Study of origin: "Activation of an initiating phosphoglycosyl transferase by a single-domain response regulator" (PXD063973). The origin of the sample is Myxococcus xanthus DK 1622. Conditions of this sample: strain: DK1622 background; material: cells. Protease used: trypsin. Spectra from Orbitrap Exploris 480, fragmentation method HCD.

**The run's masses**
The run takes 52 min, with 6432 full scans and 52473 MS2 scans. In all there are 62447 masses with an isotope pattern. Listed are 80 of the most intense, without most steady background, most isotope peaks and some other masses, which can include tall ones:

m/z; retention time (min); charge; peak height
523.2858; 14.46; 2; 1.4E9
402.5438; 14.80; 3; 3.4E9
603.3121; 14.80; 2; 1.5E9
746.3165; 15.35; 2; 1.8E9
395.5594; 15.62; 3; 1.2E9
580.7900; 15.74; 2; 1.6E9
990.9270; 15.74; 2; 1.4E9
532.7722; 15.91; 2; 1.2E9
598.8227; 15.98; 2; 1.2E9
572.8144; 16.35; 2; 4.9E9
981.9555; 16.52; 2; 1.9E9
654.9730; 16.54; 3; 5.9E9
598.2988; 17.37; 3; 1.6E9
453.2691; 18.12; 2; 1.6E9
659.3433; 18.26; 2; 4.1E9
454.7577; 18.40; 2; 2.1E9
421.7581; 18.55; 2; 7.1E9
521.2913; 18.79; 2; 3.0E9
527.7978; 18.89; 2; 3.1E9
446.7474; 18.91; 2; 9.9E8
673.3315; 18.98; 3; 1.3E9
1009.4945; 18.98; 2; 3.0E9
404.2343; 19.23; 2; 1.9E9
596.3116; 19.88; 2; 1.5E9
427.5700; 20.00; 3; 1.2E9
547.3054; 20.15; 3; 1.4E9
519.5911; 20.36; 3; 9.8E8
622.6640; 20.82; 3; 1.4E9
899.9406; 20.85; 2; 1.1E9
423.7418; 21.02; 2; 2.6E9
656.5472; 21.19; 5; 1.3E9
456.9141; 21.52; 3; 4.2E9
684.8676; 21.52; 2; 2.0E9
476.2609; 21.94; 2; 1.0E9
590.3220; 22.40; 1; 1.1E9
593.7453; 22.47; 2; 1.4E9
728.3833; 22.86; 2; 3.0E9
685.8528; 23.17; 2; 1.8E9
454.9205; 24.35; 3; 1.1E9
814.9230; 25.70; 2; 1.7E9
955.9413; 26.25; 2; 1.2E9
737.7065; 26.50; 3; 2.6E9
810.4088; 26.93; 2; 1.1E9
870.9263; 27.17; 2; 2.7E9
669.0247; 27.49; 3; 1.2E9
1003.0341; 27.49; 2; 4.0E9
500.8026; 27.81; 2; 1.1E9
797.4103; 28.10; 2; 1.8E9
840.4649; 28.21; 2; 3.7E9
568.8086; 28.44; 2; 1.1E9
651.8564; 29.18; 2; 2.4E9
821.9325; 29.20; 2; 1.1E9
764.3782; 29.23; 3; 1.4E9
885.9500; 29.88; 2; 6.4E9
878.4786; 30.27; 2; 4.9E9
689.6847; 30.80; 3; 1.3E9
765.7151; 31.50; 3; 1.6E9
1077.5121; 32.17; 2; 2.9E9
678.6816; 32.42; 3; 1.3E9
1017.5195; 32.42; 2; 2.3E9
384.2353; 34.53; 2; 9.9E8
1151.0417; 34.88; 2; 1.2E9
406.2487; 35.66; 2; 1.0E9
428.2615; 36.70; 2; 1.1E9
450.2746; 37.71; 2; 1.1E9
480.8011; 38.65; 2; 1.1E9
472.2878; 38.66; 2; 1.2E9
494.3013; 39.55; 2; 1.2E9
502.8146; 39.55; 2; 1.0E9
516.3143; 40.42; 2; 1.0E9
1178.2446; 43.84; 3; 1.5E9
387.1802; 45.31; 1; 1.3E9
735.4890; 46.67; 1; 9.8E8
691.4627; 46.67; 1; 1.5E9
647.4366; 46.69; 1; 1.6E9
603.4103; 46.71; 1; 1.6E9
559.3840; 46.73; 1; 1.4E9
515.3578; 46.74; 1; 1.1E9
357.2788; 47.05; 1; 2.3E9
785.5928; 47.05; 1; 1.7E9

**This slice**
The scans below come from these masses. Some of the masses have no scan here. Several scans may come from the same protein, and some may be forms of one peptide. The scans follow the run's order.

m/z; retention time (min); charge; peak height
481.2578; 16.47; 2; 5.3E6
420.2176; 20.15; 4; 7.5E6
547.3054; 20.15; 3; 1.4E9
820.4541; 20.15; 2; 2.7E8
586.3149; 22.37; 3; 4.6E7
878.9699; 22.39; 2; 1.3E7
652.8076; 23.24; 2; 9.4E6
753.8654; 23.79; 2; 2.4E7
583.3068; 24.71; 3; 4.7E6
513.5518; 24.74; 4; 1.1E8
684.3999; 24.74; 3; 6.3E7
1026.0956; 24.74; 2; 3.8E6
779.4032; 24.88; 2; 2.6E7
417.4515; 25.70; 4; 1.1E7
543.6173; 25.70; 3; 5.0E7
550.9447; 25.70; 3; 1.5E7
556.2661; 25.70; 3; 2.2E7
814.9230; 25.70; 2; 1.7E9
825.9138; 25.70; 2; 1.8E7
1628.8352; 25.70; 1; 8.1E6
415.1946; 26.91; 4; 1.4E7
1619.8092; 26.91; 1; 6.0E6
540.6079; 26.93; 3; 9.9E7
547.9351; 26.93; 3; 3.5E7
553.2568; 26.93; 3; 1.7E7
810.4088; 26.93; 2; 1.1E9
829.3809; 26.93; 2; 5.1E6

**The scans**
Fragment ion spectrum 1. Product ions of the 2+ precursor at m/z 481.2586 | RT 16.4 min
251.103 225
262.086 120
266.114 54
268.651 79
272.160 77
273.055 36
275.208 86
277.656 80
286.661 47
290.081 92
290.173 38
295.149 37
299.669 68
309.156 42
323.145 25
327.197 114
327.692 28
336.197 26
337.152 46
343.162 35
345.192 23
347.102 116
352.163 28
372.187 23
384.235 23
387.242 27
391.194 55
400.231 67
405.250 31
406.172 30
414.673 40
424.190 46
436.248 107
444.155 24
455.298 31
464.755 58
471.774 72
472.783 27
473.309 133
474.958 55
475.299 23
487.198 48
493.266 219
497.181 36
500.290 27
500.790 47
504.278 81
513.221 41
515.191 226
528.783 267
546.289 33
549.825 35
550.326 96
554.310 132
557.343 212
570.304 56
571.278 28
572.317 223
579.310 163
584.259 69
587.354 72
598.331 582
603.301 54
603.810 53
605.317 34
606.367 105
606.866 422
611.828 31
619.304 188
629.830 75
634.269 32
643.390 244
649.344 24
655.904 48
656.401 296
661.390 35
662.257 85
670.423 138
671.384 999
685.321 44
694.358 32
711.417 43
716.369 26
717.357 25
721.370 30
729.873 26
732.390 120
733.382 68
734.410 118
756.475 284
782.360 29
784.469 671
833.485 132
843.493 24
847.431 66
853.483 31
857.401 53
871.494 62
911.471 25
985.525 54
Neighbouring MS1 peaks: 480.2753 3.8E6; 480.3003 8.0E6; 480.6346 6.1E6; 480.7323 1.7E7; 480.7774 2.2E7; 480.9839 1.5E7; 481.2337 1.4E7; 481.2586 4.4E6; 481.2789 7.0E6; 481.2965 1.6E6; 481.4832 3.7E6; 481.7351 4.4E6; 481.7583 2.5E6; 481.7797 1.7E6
Sequence: unidentified

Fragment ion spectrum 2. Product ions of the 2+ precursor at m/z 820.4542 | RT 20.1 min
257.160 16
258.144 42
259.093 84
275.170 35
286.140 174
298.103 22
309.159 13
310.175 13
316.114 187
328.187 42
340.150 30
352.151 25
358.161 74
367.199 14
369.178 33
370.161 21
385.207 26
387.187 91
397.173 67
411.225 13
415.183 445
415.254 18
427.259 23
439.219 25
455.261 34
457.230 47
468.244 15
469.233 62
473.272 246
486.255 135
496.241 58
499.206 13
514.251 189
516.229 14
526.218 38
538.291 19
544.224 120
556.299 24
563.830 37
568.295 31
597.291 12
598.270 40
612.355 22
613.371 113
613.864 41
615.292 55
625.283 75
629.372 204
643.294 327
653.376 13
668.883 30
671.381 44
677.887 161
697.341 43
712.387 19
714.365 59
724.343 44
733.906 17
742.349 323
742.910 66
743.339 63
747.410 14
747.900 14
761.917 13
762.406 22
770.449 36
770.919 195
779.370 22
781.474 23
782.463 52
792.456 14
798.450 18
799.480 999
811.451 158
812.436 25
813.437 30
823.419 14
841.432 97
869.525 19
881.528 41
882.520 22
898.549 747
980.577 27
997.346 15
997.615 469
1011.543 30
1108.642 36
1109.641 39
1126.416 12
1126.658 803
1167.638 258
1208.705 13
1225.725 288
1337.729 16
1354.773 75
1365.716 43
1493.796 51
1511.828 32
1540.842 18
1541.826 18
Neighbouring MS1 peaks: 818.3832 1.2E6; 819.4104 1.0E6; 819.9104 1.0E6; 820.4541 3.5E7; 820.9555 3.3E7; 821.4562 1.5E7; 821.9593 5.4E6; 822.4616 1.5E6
Sequence: VGEEVEVVGLRPTQK (confidence 99%)
Fragment matches: y2-H2O (257.160); a3 (258.144); int(EE) (259.093); y2 (275.170); b3 (286.140); int(GEE-H2O) (298.103); int(VEV-H2O) (310.175); int(GEE) (316.114); int(VEV) (328.187); int(EEV-H2O) (340.150); int(EEV) (358.161); int(EVVG) (385.207); a4 (387.187); b4-H2O (397.173); b4 (415.183); int(VEVV) (427.259); y4-H2O (455.261); int(EVEV) (457.230); y4 (473.272); a5 (486.255); b5-H2O (496.241); b5 (514.251); y10 2+ (563.830); y11 2+ (613.371); b6-H2O (625.283); y5 (629.372); b6 (643.294); y12-H2O 2+ (668.883); y12 2+ (677.887); b7-H2O (724.343); b14 2+ (747.410); y14-H2O 2+ (761.917); y14-NH3 2+ (762.406); y14 2+ (770.919); y7-H2O (781.474); y7 (799.480); precursor-H2O 2+ (811.451); a8 (813.437); b8-H2O (823.419); b8 (841.432); y8-NH3 (881.528); y8 (898.549); y9 (997.615); b10 (1011.543); y10-H2O (1108.642); y10-NH3 (1109.641); y10 (1126.658); b11 (1167.638); y11-NH3 (1208.705); y11 (1225.725); y12-NH3 (1337.729); y12 (1354.773); b14 (1493.796); y14 (1540.842)

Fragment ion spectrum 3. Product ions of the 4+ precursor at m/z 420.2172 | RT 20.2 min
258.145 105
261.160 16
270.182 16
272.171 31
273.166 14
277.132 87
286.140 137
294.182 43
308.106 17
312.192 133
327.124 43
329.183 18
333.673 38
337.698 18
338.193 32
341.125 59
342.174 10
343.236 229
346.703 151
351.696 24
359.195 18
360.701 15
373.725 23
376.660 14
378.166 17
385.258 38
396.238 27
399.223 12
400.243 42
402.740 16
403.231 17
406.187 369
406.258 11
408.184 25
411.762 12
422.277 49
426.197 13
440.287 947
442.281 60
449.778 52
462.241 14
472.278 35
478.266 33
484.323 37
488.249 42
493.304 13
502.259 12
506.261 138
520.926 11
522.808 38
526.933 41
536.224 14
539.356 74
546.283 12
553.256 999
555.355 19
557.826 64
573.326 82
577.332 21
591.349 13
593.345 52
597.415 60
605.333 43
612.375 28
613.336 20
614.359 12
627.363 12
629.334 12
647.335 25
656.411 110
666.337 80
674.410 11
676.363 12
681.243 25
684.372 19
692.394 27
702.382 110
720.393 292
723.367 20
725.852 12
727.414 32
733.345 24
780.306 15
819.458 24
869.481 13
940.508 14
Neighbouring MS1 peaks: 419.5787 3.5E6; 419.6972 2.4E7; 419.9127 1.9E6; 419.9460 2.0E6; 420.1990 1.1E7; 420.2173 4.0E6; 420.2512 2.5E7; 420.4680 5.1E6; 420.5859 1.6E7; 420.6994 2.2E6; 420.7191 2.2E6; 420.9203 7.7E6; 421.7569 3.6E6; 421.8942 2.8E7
Sequence: VGEEVEVVGLRPTQK, carrying a calcium ion in place of two protons (+37.947 Da) at an undetermined site (confidence 40%) or none of these (confidence 60%)
Fragment matches: a3 (258.145); b3 (286.140); y3-NH3 (359.195); y7 2+ (400.243); y8 2+ (449.778); y14 3+ (526.933); b6 (681.243); b7 (780.306)

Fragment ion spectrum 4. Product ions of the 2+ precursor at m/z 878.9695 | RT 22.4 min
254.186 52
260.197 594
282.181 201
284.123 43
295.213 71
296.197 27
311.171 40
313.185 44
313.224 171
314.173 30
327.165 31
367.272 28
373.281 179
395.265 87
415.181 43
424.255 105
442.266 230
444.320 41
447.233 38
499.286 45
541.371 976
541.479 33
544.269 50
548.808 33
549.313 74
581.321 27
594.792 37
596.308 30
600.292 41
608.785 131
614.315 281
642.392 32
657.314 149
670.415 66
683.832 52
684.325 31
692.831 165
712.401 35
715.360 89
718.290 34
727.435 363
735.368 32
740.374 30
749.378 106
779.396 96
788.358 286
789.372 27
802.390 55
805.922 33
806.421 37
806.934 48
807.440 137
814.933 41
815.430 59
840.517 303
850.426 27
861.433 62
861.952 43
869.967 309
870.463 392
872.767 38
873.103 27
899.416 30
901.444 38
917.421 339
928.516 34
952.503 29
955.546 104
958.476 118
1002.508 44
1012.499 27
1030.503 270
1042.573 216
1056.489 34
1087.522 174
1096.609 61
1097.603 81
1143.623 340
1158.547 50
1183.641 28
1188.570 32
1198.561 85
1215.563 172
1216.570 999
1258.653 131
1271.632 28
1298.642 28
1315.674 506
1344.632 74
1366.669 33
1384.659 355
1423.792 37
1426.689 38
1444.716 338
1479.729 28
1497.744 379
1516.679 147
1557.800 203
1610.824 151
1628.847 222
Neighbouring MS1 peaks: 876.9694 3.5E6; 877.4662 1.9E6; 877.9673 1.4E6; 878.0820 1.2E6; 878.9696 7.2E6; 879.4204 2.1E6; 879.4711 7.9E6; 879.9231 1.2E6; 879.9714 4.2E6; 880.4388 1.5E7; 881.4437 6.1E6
Sequence: KALEGDTSDIGEPAILK (confidence 99%)
Fragment matches: y2 (260.197); int(PAI) (282.181); int(GEP) (284.123); b3-H2O (295.213); b3-NH3 (296.197); b3 (313.224); int(ALE) (314.173); y3 (373.281); int(PAIL) (395.265); int(LEGD) (415.181); b4-H2O (424.255); b4 (442.266); y4 (444.320); b5 (499.286); y5 (541.371); b11 2+ (544.269); b6-H2O (596.308); b12 2+ (608.785); b6 (614.315); b13 2+ (657.314); y6 (670.415); b14-H2O 2+ (683.832); b14-NH3 2+ (684.325); b14 2+ (692.831); b7 (715.360); y7 (727.435); b15-H2O 2+ (740.374); b15 2+ (749.378); y15 2+ (779.396); b8 (802.390); b16 2+ (805.922); b16 2+ M+1 (806.421); y16 2+ (814.933); y16 2+ M+1 (815.430); y8 (840.517); precursor-H2O 2+ (869.967); precursor-NH3 2+ (870.463); b9-H2O (899.416); b9 (917.421); y9 (955.546); a10 (1002.508); b10-H2O (1012.499); b10 (1030.503); y10 (1042.573); b11 (1087.522); y11 (1143.623); a12 (1188.570); b12-H2O (1198.561); b12 (1216.570); y12 (1258.653); y13-NH3 (1298.642); y13 (1315.674); b14 (1384.659); y14-H2O (1426.689); y14 (1444.716); b15-H2O (1479.729); b15 (1497.744); y15 (1557.800); b16 (1610.824); y16 (1628.847)

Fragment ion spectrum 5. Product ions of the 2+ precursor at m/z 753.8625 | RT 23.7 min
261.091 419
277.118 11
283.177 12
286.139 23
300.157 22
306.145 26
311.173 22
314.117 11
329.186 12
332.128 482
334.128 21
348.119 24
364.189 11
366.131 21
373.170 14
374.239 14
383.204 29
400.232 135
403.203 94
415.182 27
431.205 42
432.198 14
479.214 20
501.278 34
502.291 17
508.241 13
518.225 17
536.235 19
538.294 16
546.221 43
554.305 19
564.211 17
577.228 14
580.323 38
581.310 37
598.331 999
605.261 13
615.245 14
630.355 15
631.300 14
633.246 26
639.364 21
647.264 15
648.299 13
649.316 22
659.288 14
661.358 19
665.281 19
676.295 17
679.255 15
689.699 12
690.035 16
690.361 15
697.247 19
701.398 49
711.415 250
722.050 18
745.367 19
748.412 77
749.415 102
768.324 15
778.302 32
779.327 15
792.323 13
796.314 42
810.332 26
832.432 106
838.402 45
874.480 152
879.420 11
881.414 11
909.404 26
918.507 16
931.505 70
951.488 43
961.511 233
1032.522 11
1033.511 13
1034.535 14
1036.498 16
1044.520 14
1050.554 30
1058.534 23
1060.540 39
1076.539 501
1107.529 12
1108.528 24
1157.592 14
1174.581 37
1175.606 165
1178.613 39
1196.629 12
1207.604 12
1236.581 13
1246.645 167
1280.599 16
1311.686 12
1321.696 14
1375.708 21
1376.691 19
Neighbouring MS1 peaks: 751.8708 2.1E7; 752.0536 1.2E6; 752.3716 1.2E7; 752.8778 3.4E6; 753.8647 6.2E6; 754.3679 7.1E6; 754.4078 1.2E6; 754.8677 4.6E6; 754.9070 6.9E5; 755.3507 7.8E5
Sequence: MEAVDSYIPTPQR (confidence 99%)
Fragment matches: b2 (261.091); int(AVD) (286.139); int(EAV) (300.157); b3-H2O (314.117); b3 (332.128); int(DSY-H2O) (348.119); int(SYI) (364.189); int(DSY) (366.131); int(AVDS) (373.170); y3-NH3 (383.204); y3 (400.232); int(EAVD) (415.182); int(DSYI) (479.214); y4 (501.278); a5 (518.225); b5 (546.221); y5-H2O (580.323); y5-NH3 (581.310); y5 (598.331); b6-H2O (615.245); y6 (711.415); a7 (768.324); b7-H2O (778.302); b7 (796.314); y7 (874.480); a8 (881.414); b8 (909.404); y8 (961.511); y9-H2O (1058.534); y9 (1076.539); y10-H2O (1157.592); y10 (1175.606); y11 (1246.645)

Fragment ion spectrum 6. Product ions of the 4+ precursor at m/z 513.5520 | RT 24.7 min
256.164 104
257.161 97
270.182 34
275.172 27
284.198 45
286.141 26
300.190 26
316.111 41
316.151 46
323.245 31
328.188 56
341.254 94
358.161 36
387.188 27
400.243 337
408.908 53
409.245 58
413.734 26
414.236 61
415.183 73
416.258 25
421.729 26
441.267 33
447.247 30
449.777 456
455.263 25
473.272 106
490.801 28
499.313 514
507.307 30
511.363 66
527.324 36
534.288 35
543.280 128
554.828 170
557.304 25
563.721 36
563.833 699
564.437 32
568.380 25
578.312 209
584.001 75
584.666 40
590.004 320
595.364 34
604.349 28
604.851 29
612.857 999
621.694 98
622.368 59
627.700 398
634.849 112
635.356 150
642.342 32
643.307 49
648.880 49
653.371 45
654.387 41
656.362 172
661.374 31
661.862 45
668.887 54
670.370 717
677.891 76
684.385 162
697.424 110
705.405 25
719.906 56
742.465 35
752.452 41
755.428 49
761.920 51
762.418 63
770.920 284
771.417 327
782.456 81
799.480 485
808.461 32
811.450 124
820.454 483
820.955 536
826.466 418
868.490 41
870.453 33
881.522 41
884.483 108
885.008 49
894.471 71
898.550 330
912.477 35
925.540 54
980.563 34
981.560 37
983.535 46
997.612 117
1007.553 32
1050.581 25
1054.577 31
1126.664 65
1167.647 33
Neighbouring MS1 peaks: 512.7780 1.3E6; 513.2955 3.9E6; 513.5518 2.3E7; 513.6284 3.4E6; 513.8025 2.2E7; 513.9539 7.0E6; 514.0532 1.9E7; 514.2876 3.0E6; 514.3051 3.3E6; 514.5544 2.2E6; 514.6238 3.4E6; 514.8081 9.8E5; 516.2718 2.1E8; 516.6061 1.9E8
Against scan 2, the neutral mass is about 411.29 Da heavier. Recurring here: scan 2's y4, y7, y8, y9, y10, y10 2+, y12 2+ and y14 2+. Moved by the same mass: scan 2's b3 to 697.424 (b7 here), b4 to 826.466 (b8 here), b5 to 925.540 (b9 here), b6 to 1054.577 (b10 here).
Sequence: GIIKVGEEVEVVGLRPTQK (confidence 99%)
Fragment matches: int(VVG) (256.164); y2-H2O (257.161); int(VGL) (270.182); y2 (275.172); b3 (284.198); int(VGE) (286.141); y8 3+ (300.190); int(VEV) (328.188); int(IKV) (341.254); int(EEV) (358.161); y7 2+ (400.243); y11 3+ (409.245); b8 2+ (413.734); int(KVGE) (414.236); int(VGEE) (415.183); y8-NH3 2+ (441.267); y8 2+ (449.777); y4-H2O (455.263); y4 (473.272); y9-NH3 2+ (490.801); y9 2+ (499.313); b5 (511.363); y10-H2O 2+ (554.828); y10 2+ (563.833); b6 (568.380); y16 3+ (590.004); y11-NH3 2+ (604.851); y17 3+ (627.700); y12-H2O 2+ (668.887); y12 2+ (677.891); b7 (697.424); y6 (742.465); y14-H2O 2+ (761.920); y14-H2O 2+ M+1 (762.418); y14 2+ (770.920); y14 2+ M+1 (771.417); y7-NH3 (782.456); y7 (799.480); b8-H2O (808.461); y15-H2O 2+ (811.450); y15 2+ (820.454); y15 2+ M+1 (820.955); b8 (826.466); y8-NH3 (881.522); y8 (898.550); b9 (925.540); y9 (997.612); b10 (1054.577); y10 (1126.664)

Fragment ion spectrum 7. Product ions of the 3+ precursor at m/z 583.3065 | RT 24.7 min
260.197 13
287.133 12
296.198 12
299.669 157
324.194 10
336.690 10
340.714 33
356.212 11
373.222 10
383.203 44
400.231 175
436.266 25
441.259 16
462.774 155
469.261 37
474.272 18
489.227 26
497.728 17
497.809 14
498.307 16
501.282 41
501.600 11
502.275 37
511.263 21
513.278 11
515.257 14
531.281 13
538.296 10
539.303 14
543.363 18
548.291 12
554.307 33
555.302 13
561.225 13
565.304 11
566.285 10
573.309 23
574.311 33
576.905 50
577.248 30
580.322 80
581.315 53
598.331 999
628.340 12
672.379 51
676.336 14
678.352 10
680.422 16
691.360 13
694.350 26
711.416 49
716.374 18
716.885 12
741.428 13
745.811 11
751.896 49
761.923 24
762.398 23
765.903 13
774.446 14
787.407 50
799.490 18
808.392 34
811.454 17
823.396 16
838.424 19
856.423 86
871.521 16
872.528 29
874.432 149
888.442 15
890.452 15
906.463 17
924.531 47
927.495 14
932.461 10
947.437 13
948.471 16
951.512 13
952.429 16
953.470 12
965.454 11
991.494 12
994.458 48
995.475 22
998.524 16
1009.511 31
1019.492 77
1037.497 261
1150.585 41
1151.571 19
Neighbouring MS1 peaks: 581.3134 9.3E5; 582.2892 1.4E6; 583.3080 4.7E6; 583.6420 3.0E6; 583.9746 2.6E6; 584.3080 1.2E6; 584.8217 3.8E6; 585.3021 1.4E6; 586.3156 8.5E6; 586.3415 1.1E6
Against scan 5, this peptide measures about 241.19 Da heavier. Shared peaks include that scan's y3, y4, y5 and y6. Shifted by that mass: scan 5's b2 to 502.275 (b4 here), b3 to 573.309 (b5 here), b5 to 787.407 (b7 here), b7 to 1037.497 (b9 here), b8 to 1150.585 (b10 here).
Sequence: KLMEAVDSYIPTPQR (confidence 99%)
Fragment matches: y5 2+ (299.669); b6 2+ (336.690); y6 2+ (356.212); b3 (373.222); y3-NH3 (383.203); y3 (400.231); a4 (474.272); y4 (501.282); b4 (502.275); b5-H2O (555.302); b5 (573.309); y5-H2O (580.322); y5-NH3 (581.315); y5 (598.331); b6 (672.379); y6 (711.416); b7 (787.407); b8-H2O (856.423); b8 (874.432); a9 (1009.511); b9-H2O (1019.492); b9 (1037.497); b10 (1150.585)

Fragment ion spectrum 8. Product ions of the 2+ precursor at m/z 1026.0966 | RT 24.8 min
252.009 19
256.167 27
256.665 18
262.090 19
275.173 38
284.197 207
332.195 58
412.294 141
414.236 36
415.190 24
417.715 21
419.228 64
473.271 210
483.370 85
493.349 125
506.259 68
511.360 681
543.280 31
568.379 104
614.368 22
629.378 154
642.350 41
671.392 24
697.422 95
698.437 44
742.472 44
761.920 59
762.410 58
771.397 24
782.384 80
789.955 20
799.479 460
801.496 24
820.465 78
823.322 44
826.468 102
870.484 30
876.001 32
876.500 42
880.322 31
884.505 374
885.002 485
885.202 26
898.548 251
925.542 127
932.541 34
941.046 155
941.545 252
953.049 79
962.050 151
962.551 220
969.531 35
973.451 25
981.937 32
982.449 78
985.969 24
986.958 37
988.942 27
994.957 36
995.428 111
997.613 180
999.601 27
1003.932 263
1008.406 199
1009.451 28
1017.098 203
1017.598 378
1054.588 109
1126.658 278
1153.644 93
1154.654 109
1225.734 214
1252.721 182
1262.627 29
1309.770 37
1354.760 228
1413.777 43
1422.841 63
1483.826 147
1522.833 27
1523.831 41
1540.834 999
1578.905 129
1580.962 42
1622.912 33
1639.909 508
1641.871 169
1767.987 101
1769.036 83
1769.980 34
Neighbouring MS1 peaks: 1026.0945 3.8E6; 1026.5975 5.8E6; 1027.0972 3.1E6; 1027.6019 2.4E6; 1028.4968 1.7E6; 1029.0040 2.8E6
The same neutral mass as scan 6, at another charge and at about the same time. Shared peaks include that scan's b10, y2, y4, y7, y8, y9, y10 and y15 2+.
Sequence: GIIKVGEEVEVVGLRPTQK (confidence 99%)
Fragment matches: int(VVG) (256.167); y2 (275.173); b3 (284.197); b4 (412.294); int(KVGE) (414.236); y4 (473.271); b5-H2O (493.349); b5 (511.360); b6 (568.379); y5 (629.378); b7 (697.422); y14-H2O 2+ (761.920); y14-NH3 2+ (762.410); b15 2+ (789.955); y7 (799.479); y15 2+ (820.465); b8 (826.468); y16-NH3 2+ (876.001); y16-NH3 2+ M+1 (876.500); y16 2+ (884.505); y16 2+ M+1 (885.002); y8 (898.548); b9 (925.542); y17-NH3 2+ (932.541); y17 2+ (941.046); y17 2+ M+1 (941.545); b18 2+ (953.049); y9 (997.613); precursor-H2O 2+ (1017.098); precursor-NH3 2+ (1017.598); b10 (1054.588); y10 (1126.658); b11 (1153.644); b11 M+1 (1154.654); y11 (1225.734); b12 (1252.721); y12 (1354.760); b14 (1422.841); y13 (1483.826); y14-H2O (1522.833); y14-NH3 (1523.831); y14 (1540.834); b15 (1578.905); y15 (1639.909); y16 (1767.987)

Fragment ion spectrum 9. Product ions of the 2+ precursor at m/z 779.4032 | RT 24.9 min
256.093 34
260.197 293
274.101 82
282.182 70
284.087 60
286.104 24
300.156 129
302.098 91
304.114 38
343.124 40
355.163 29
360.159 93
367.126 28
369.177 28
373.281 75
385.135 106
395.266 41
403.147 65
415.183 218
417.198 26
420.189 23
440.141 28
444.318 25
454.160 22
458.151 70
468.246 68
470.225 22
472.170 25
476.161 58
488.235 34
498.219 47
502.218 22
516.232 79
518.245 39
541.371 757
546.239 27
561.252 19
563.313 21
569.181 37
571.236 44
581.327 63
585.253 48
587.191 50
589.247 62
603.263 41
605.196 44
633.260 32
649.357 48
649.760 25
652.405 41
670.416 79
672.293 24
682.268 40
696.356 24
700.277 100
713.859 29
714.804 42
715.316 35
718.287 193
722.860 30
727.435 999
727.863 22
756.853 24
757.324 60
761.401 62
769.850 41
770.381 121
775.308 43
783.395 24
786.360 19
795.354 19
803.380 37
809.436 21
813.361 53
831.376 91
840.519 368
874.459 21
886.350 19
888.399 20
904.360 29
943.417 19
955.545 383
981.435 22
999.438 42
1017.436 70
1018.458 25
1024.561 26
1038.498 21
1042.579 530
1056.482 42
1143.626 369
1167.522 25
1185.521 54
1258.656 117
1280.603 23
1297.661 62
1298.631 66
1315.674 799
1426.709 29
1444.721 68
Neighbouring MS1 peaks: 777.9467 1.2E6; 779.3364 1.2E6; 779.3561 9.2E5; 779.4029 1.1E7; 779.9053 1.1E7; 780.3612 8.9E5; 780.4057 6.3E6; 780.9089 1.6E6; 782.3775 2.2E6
Compared with scan 4, this peptide measures about 199.13 Da lighter. Recurring here: that scan's y7, y8, y9, y10, y11, y12, y13 and y14. Shifted by that mass: that scan's b5 to 300.156 (b3 here), b6 to 415.183 (b4 here), b7 to 516.232 (b5 here), b8 to 603.263 (b6 here), b9 to 718.287 (b7 here).
Sequence: LEGDTSDIGEPAILK (confidence 99%)
Fragment matches: int(GDT-H2O) (256.093); y2 (260.197); int(GDT) (274.101); int(PAI) (282.182); int(EGD-H2O) (284.087); int(DTS-H2O) (286.104); b3 (300.156); int(EGD) (302.098); int(DTS) (304.114); int(GEPA) (355.163); y3 (373.281); int(PAIL) (395.266); int(EGDT) (403.147); b4 (415.183); int(TSDI) (417.198); y4 (444.318); a5 (488.235); b5-H2O (498.219); b5 (516.232); y5 (541.371); y11-H2O 2+ (563.313); b6-H2O (585.253); b6 (603.263); y6-H2O (652.405); y6 (670.416); b7-H2O (700.277); y14-H2O 2+ (713.859); b7 (718.287); y14 2+ (722.860); y7 (727.435); a8 (803.380); b8-H2O (813.361); b8 (831.376); y8 (840.519); b9 (888.399); y9 (955.545); b10-H2O (999.438); b10 (1017.436); y10-H2O (1024.561); y10 (1042.579); y11 (1143.626); b12-H2O (1167.522); b12 (1185.521); y12 (1258.656); b13-H2O (1280.603); y13-H2O (1297.661); y13 (1315.674); y14-H2O (1426.709); y14 (1444.721)

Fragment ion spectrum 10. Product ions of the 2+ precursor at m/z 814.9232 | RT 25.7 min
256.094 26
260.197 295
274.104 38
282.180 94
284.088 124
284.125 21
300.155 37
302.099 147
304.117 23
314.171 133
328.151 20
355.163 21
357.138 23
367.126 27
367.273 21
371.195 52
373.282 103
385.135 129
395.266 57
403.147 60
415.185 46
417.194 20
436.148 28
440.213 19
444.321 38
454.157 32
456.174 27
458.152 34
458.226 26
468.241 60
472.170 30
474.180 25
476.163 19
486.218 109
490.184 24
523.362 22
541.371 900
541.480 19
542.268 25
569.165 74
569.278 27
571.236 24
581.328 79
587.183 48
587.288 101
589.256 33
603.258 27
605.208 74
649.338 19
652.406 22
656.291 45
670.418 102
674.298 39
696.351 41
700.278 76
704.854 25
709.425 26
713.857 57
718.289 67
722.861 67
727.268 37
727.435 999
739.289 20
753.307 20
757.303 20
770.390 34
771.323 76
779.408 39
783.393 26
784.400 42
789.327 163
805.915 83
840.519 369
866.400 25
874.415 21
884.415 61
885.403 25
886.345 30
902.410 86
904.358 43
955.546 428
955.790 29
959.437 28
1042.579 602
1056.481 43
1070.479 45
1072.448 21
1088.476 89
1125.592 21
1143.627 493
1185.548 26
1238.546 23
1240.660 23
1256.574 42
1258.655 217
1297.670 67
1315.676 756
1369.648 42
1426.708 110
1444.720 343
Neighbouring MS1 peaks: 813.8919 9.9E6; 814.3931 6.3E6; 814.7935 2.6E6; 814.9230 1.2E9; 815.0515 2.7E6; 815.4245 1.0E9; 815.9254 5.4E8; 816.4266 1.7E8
Against scan 9, the neutral mass is about 71.04 Da heavier. The peaks in common include scan 9's y8, y9, y10, y11, y12, y13, y14 and y14 2+. Moved by the same mass: scan 9's b3 to 371.195 (b4 here), b4 to 486.218 (b5 here), b6 to 674.298 (b7 here), b7 to 789.327 (b8 here), b8 to 902.410 (b9 here).
Sequence: ALEGDTSDIGEPAILK (confidence 99%)
Fragment matches: int(GDT-H2O) (256.094); y2 (260.197); int(GDT) (274.104); int(PAI) (282.180); int(EGD-H2O) (284.088); int(GEP) (284.125); int(LEG) (300.155); int(EGD) (302.099); int(DTS) (304.117); b3 (314.171); int(GEPA) (355.163); b4 (371.195); y3 (373.282); int(PAIL) (395.266); int(EGDT) (403.147); int(LEGD) (415.185); y4 (444.321); a5 (458.226); b5 (486.218); y5 (541.371); y13-H2O 2+ (649.338); y6-H2O (652.406); b7-H2O (656.291); y6 (670.418); b7 (674.298); y7-H2O (709.425); y14-H2O 2+ (713.857); y14 2+ (722.861); y7 (727.435); b8-H2O (771.323); y15 2+ (779.408); b8 (789.327); precursor-H2O 2+ (805.915); y8 (840.519); a9 (874.415); b9 (902.410); y9 (955.546); b10 (959.437); y10 (1042.579); b11 (1088.476); y11 (1143.627); b13-H2O (1238.546); b13 (1256.574); y12 (1258.655); y13-H2O (1297.670); y13 (1315.676); b14 (1369.648); y14-H2O (1426.708); y14 (1444.720)

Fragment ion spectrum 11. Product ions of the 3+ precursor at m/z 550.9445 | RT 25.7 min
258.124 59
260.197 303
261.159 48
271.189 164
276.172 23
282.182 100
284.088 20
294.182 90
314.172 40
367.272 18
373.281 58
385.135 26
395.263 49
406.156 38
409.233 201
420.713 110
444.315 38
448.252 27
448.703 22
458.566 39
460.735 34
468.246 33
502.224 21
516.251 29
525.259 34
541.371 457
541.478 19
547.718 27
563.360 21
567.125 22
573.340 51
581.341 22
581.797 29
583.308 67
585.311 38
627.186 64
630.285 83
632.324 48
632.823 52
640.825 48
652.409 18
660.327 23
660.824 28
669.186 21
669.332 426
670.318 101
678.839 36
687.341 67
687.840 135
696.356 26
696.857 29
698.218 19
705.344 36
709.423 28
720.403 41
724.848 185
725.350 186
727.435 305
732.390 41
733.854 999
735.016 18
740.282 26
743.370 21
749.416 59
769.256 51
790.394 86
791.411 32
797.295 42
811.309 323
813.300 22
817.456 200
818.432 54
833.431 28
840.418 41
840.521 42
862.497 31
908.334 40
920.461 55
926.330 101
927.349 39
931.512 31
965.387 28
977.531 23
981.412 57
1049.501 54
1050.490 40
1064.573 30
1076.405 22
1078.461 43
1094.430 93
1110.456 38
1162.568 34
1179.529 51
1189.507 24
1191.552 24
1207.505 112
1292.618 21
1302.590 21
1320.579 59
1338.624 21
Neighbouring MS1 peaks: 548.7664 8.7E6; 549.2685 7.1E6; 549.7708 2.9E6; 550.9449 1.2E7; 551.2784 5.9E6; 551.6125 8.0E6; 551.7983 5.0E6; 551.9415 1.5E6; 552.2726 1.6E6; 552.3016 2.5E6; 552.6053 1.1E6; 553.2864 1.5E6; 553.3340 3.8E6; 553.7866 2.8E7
Against scan 10, the neutral mass is about 21.98 Da heavier. The peaks in common include scan 10's b3, y2, y3, y4, y5, y7 and y8. Moved by the same mass, divided by the ion's charge: that scan's b8 to 811.309, b10 to 981.412, b11 to 1110.456, y9 to 977.531, y14 2+ to 733.854.
Sequence: ALEGDTSDIGEPAILK + a sodium ion in place of a proton (+21.982 Da) (site open) (confidence 90%)
Fragment matches: y2 (260.197); y5 2+ (271.189); int(PAI) (282.182); b3 (314.172); y3 (373.281); int(PAIL) (395.263); y4 (444.315); y5 (541.371); y11 2+ (583.308); y12 2+ (640.825); y6-H2O (652.409); y13-H2O 2+ (660.327); y13-NH3 2+ (660.824); y13 2+ (669.332); y7-H2O (709.423); y14-H2O 2+ (724.848); y14-H2O 2+ M+1 (725.350); y7 (727.435); y14 2+ (733.854); y15 2+ (790.394); b8 (811.309); y8 (840.521); y9 (977.531); b10 (981.412); b11 (1110.456); b12-H2O (1189.507); b12 (1207.505)

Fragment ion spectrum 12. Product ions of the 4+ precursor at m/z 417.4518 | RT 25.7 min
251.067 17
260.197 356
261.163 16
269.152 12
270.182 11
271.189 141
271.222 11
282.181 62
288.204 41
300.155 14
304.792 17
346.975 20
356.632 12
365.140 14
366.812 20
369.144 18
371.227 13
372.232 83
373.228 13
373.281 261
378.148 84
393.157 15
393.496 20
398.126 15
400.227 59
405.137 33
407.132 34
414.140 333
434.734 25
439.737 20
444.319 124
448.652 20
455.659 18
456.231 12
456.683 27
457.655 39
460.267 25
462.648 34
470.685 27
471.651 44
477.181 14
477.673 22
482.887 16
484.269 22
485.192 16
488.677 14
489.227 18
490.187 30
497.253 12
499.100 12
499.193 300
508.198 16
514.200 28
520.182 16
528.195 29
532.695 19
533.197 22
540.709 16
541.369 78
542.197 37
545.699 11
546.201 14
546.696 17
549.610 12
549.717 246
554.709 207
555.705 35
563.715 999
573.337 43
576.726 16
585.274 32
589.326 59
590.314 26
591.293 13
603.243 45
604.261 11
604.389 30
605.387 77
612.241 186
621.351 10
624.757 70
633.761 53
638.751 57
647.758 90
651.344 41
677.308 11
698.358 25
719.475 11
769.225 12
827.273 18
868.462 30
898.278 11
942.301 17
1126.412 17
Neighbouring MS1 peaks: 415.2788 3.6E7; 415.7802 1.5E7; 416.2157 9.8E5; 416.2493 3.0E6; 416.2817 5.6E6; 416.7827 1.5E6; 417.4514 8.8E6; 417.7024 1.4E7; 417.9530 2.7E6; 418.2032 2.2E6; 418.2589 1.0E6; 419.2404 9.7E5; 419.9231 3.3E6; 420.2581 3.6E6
Against scan 10, this peptide measures about 37.95 Da heavier. Recurring here: scan 10's y2, y3, y4 and y5. Moved by the same mass: that scan's b8 to 827.273, b11 to 1126.412.
Sequence: ALEGDTSDIGEPAILK plus a calcium ion in place of two protons (+37.947 Da), site not determined (confidence 90%)
Fragment matches: y2 (260.197); y5 2+ (271.189); y3 (373.281); y4 (444.319); y9 2+ (497.253); y5 (541.369); y11 2+ (591.293); y13 2+ (677.308); b8 (827.273); b11 (1126.412)

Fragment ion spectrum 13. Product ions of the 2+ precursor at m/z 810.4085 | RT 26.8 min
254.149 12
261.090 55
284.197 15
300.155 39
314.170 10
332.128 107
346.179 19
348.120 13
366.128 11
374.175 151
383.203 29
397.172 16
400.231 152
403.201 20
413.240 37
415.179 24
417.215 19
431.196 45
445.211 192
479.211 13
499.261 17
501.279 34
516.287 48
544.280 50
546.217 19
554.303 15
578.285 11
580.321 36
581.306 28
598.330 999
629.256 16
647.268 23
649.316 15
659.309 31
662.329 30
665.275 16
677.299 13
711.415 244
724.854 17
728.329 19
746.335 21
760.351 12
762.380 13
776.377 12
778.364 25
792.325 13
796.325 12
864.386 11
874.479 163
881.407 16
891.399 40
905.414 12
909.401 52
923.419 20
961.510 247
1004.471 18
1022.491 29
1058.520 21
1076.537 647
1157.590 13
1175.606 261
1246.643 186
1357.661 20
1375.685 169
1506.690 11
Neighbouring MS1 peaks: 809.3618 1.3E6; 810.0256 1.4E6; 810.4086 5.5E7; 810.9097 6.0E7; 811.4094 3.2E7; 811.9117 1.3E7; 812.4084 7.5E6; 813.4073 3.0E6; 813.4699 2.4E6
Relative to scan 5, this peptide measures about 113.09 Da heavier. The peaks in common include that scan's y4, y5, y6, y7, y8, y9, y10 and y11. Moved by the same mass: that scan's b2 to 374.175 (b3 here), b3 to 445.211 (b4 here), b5 to 659.309 (b6 here), b7 to 909.401 (b8 here), b8 to 1022.491 (b9 here).
Sequence: LMEAVDSYIPTPQR (confidence 99%)
Fragment matches: int(ME) (261.090); int(EAV) (300.155); int(MEA) (332.128); a3 (346.179); int(DSY-H2O) (348.120); int(DSY) (366.128); b3 (374.175); y3-NH3 (383.203); y3 (400.231); int(EAVD) (415.179); a4 (417.215); int(MEAV) (431.196); b4 (445.211); int(DSYI) (479.211); y4 (501.279); a5 (516.287); b5 (544.280); y5-H2O (580.321); y5-NH3 (581.306); y5 (598.330); b6 (659.309); y6 (711.415); b7-H2O (728.329); b7 (746.335); y7 (874.479); a8 (881.407); b8-H2O (891.399); b8 (909.401); y8 (961.510); b9-H2O (1004.471); b9 (1022.491); y9-H2O (1058.520); y9 (1076.537); y10-H2O (1157.590); y10 (1175.606); y11 (1246.643); y12 (1375.685)

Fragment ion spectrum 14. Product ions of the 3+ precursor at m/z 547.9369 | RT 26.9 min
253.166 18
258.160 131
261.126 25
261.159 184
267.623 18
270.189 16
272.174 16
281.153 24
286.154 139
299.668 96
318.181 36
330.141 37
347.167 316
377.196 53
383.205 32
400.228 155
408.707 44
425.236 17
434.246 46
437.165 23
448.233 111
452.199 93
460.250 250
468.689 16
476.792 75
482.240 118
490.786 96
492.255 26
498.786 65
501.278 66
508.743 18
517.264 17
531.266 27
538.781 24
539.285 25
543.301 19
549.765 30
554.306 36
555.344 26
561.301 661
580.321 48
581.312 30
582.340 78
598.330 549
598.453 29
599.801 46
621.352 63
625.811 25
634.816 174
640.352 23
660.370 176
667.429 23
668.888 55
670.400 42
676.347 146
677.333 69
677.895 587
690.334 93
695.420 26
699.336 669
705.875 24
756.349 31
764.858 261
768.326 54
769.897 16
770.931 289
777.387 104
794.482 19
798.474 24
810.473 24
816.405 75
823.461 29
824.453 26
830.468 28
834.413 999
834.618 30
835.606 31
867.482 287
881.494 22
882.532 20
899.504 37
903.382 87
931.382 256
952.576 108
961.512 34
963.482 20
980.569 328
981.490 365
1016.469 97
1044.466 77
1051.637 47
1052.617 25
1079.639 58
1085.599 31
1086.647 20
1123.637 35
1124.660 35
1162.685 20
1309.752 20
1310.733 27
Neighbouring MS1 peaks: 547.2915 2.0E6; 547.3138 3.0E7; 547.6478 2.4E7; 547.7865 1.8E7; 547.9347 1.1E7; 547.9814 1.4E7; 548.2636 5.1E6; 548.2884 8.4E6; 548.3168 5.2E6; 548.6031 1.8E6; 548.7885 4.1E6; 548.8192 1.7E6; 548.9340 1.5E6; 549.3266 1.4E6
Relative to scan 13, this peptide measures about 21.99 Da heavier. Recurring here: that scan's y3, y4, y5 and y8. Moved by the same mass: scan 13's b7 to 768.326, b8 to 931.382, b9 to 1044.466.
Sequence: LMEAVDSYIPTPQR, carrying a sodium ion in place of a proton (+21.982 Da) at an undetermined site (confidence 90%)
Fragment matches: y2-NH3 (286.154); y5 2+ (299.668); y3-NH3 (383.205); y3 (400.228); int(EAVD(na)) (437.165); y4 (501.278); y9 2+ (549.765); y5-H2O (580.321); y5 (598.330); y11-H2O 2+ (625.811); y11 2+ (634.816); y12-H2O 2+ (690.334); y12 2+ (699.336); y13-NH3 2+ (756.349); y13 2+ (764.858); b7 (768.326); b8 (931.382); y8 (961.512); a9 (1016.469); b9 (1044.466)

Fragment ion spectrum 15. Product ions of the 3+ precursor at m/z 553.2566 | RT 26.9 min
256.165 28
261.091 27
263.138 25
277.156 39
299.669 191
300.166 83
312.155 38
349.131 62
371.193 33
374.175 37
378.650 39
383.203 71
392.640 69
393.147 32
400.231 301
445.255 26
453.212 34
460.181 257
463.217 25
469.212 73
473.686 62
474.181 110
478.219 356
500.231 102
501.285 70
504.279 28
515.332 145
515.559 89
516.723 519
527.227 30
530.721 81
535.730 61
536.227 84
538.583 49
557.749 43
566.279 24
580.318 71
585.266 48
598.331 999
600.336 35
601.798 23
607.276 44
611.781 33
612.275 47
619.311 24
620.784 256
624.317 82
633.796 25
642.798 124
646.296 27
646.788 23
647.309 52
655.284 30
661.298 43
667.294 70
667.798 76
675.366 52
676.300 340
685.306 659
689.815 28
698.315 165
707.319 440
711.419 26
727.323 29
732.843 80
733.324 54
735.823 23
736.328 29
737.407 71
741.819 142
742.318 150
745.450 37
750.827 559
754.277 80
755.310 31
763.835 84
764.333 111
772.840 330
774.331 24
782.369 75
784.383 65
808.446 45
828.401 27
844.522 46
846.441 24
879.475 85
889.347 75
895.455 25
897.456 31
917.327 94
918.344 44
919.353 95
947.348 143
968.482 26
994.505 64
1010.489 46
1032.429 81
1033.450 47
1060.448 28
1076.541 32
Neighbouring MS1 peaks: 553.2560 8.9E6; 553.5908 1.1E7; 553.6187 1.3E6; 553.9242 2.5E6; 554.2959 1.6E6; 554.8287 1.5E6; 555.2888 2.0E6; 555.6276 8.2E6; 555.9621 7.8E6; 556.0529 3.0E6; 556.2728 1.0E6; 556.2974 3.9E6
Against scan 13, the neutral mass is about 37.95 Da heavier. Shared peaks include scan 13's b3, y3, y5 and y6. Moved by the same mass: that scan's b8 to 947.348.
Sequence: LMEAVDSYIPTPQR, carrying a calcium ion in place of two protons (+37.947 Da) at an undetermined site (confidence 90%)
Fragment matches: y5 2+ (299.669); b3 (374.175); y3-NH3 (383.203); y3 (400.231); y13 3+ (515.559); y9 2+ (557.749); y5-H2O (580.318); y5 (598.331); y10 2+ (607.276); y11-H2O 2+ (633.796); y11 2+ (642.798); y12-H2O 2+ (698.315); y12 2+ (707.319); y6 (711.419); y13-H2O 2+ (763.835); y13-NH3 2+ (764.333); y13 2+ (772.840); a8 (919.353); b8 (947.348)

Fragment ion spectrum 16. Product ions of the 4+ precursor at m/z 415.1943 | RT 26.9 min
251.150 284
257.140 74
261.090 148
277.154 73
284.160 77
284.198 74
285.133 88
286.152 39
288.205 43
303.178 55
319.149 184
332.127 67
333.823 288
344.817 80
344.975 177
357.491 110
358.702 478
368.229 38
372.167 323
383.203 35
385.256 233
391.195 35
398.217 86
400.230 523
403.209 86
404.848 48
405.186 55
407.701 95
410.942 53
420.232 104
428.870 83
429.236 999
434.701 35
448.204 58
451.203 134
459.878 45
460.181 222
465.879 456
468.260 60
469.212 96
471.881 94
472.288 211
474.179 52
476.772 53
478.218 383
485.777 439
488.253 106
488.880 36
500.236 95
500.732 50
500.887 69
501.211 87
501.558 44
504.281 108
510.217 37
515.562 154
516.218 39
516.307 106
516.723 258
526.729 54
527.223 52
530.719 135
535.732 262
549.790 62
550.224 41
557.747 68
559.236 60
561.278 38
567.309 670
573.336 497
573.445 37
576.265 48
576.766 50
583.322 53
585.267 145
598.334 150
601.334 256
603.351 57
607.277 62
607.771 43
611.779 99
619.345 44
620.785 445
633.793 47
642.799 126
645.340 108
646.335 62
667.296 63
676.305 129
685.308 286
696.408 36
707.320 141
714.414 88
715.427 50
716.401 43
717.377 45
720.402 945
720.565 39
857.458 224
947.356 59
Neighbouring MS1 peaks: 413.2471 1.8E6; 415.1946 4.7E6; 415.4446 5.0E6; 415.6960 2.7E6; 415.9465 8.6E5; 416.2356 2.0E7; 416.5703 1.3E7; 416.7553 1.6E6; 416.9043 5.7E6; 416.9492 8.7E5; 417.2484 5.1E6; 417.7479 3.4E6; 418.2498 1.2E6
Same neutral mass as scan 15, in a different charge state and at about the same time. Recurring here: scan 15's b8, y3, y5, y9 2+, y10 2+, y11 2+ and y12 2+.
Sequence: LMEAVDSYIPTPQR with a calcium ion in place of two protons (+37.947 Da) (unlocalised) (confidence 75%) or none of these (confidence 25%)
Fragment matches: y2-NH3 (286.152); y2 (303.178); y3-NH3 (383.203); y3 (400.230); precursor-NH3 4+ (410.942); y9 2+ (557.747); y5 (598.334); y10 2+ (607.277); y11-H2O 2+ (633.793); y11 2+ (642.799); y12 2+ (707.320); y7-NH3 (857.458); b8 (947.356)

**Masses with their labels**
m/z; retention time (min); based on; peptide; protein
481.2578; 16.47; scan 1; unknown; -
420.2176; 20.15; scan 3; VGEEVEVVGLRPTQK and a calcium ion in place of two protons (+37.947 Da), position not fixed by the fragments (only a guess); tuf1 (or a close relative), if the peptide is right
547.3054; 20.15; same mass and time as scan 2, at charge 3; VGEEVEVVGLRPTQK; tuf1 (or a close relative)
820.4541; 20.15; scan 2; VGEEVEVVGLRPTQK; tuf1 (or a close relative)
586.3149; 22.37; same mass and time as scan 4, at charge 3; KALEGDTSDIGEPAILK; tuf1 (or a close relative)
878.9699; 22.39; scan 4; KALEGDTSDIGEPAILK; tuf1 (or a close relative)
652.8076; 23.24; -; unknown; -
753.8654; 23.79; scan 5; MEAVDSYIPTPQR; tuf1 (or a close relative)
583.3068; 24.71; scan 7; KLMEAVDSYIPTPQR; tuf1 (or a close relative)
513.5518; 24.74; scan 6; GIIKVGEEVEVVGLRPTQK; tuf1 (or a close relative)
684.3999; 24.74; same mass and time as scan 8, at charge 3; GIIKVGEEVEVVGLRPTQK; tuf1 (or a close relative)
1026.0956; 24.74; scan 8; GIIKVGEEVEVVGLRPTQK; tuf1 (or a close relative)
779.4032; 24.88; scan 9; LEGDTSDIGEPAILK; tuf1 (or a close relative)
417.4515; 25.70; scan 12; ALEGDTSDIGEPAILK with a calcium ion in place of two protons (+37.947 Da) (unlocalised); tuf1 (or a close relative)
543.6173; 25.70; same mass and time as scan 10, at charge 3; ALEGDTSDIGEPAILK; tuf1 (or a close relative)
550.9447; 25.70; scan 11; ALEGDTSDIGEPAILK and a sodium ion in place of a proton (+21.982 Da), position not fixed by the fragments; tuf1 (or a close relative)
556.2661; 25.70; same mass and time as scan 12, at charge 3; ALEGDTSDIGEPAILK, carrying a calcium ion in place of two protons (+37.947 Da) at an undetermined site; tuf1 (or a close relative)
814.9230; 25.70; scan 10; ALEGDTSDIGEPAILK; tuf1 (or a close relative)
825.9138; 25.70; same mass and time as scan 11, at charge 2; ALEGDTSDIGEPAILK with a sodium ion in place of a proton (+21.982 Da) (unlocalised); tuf1 (or a close relative)
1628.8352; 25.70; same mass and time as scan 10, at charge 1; ALEGDTSDIGEPAILK; tuf1 (or a close relative)
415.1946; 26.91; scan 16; LMEAVDSYIPTPQR + a calcium ion in place of two protons (+37.947 Da) (site open) (uncertain); tuf1 (or a close relative), if the peptide is right
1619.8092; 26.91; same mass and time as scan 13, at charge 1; LMEAVDSYIPTPQR; tuf1 (or a close relative)
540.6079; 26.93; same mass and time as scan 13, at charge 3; LMEAVDSYIPTPQR; tuf1 (or a close relative)
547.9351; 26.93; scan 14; LMEAVDSYIPTPQR, carrying a sodium ion in place of a proton (+21.982 Da) at an undetermined site; tuf1 (or a close relative)
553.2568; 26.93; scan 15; LMEAVDSYIPTPQR with a calcium ion in place of two protons (+37.947 Da) (unlocalised); tuf1 (or a close relative)
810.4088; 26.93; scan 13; LMEAVDSYIPTPQR; tuf1 (or a close relative)
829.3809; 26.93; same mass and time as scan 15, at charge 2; LMEAVDSYIPTPQR + a calcium ion in place of two protons (+37.947 Da) (site open); tuf1 (or a close relative)

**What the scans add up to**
- Scans 2, 4, 5, 6, 7, 8, 9, 10, 11, 12, 13, 14 and 15: 8 peptides of Elongation factor Tu 1 (tuf1, Q1D7V1). These scans cover residues 177-207 and 237-255 of its 396 residues. Each could also come from a close relative. Scans 3 and 16 may belong here too.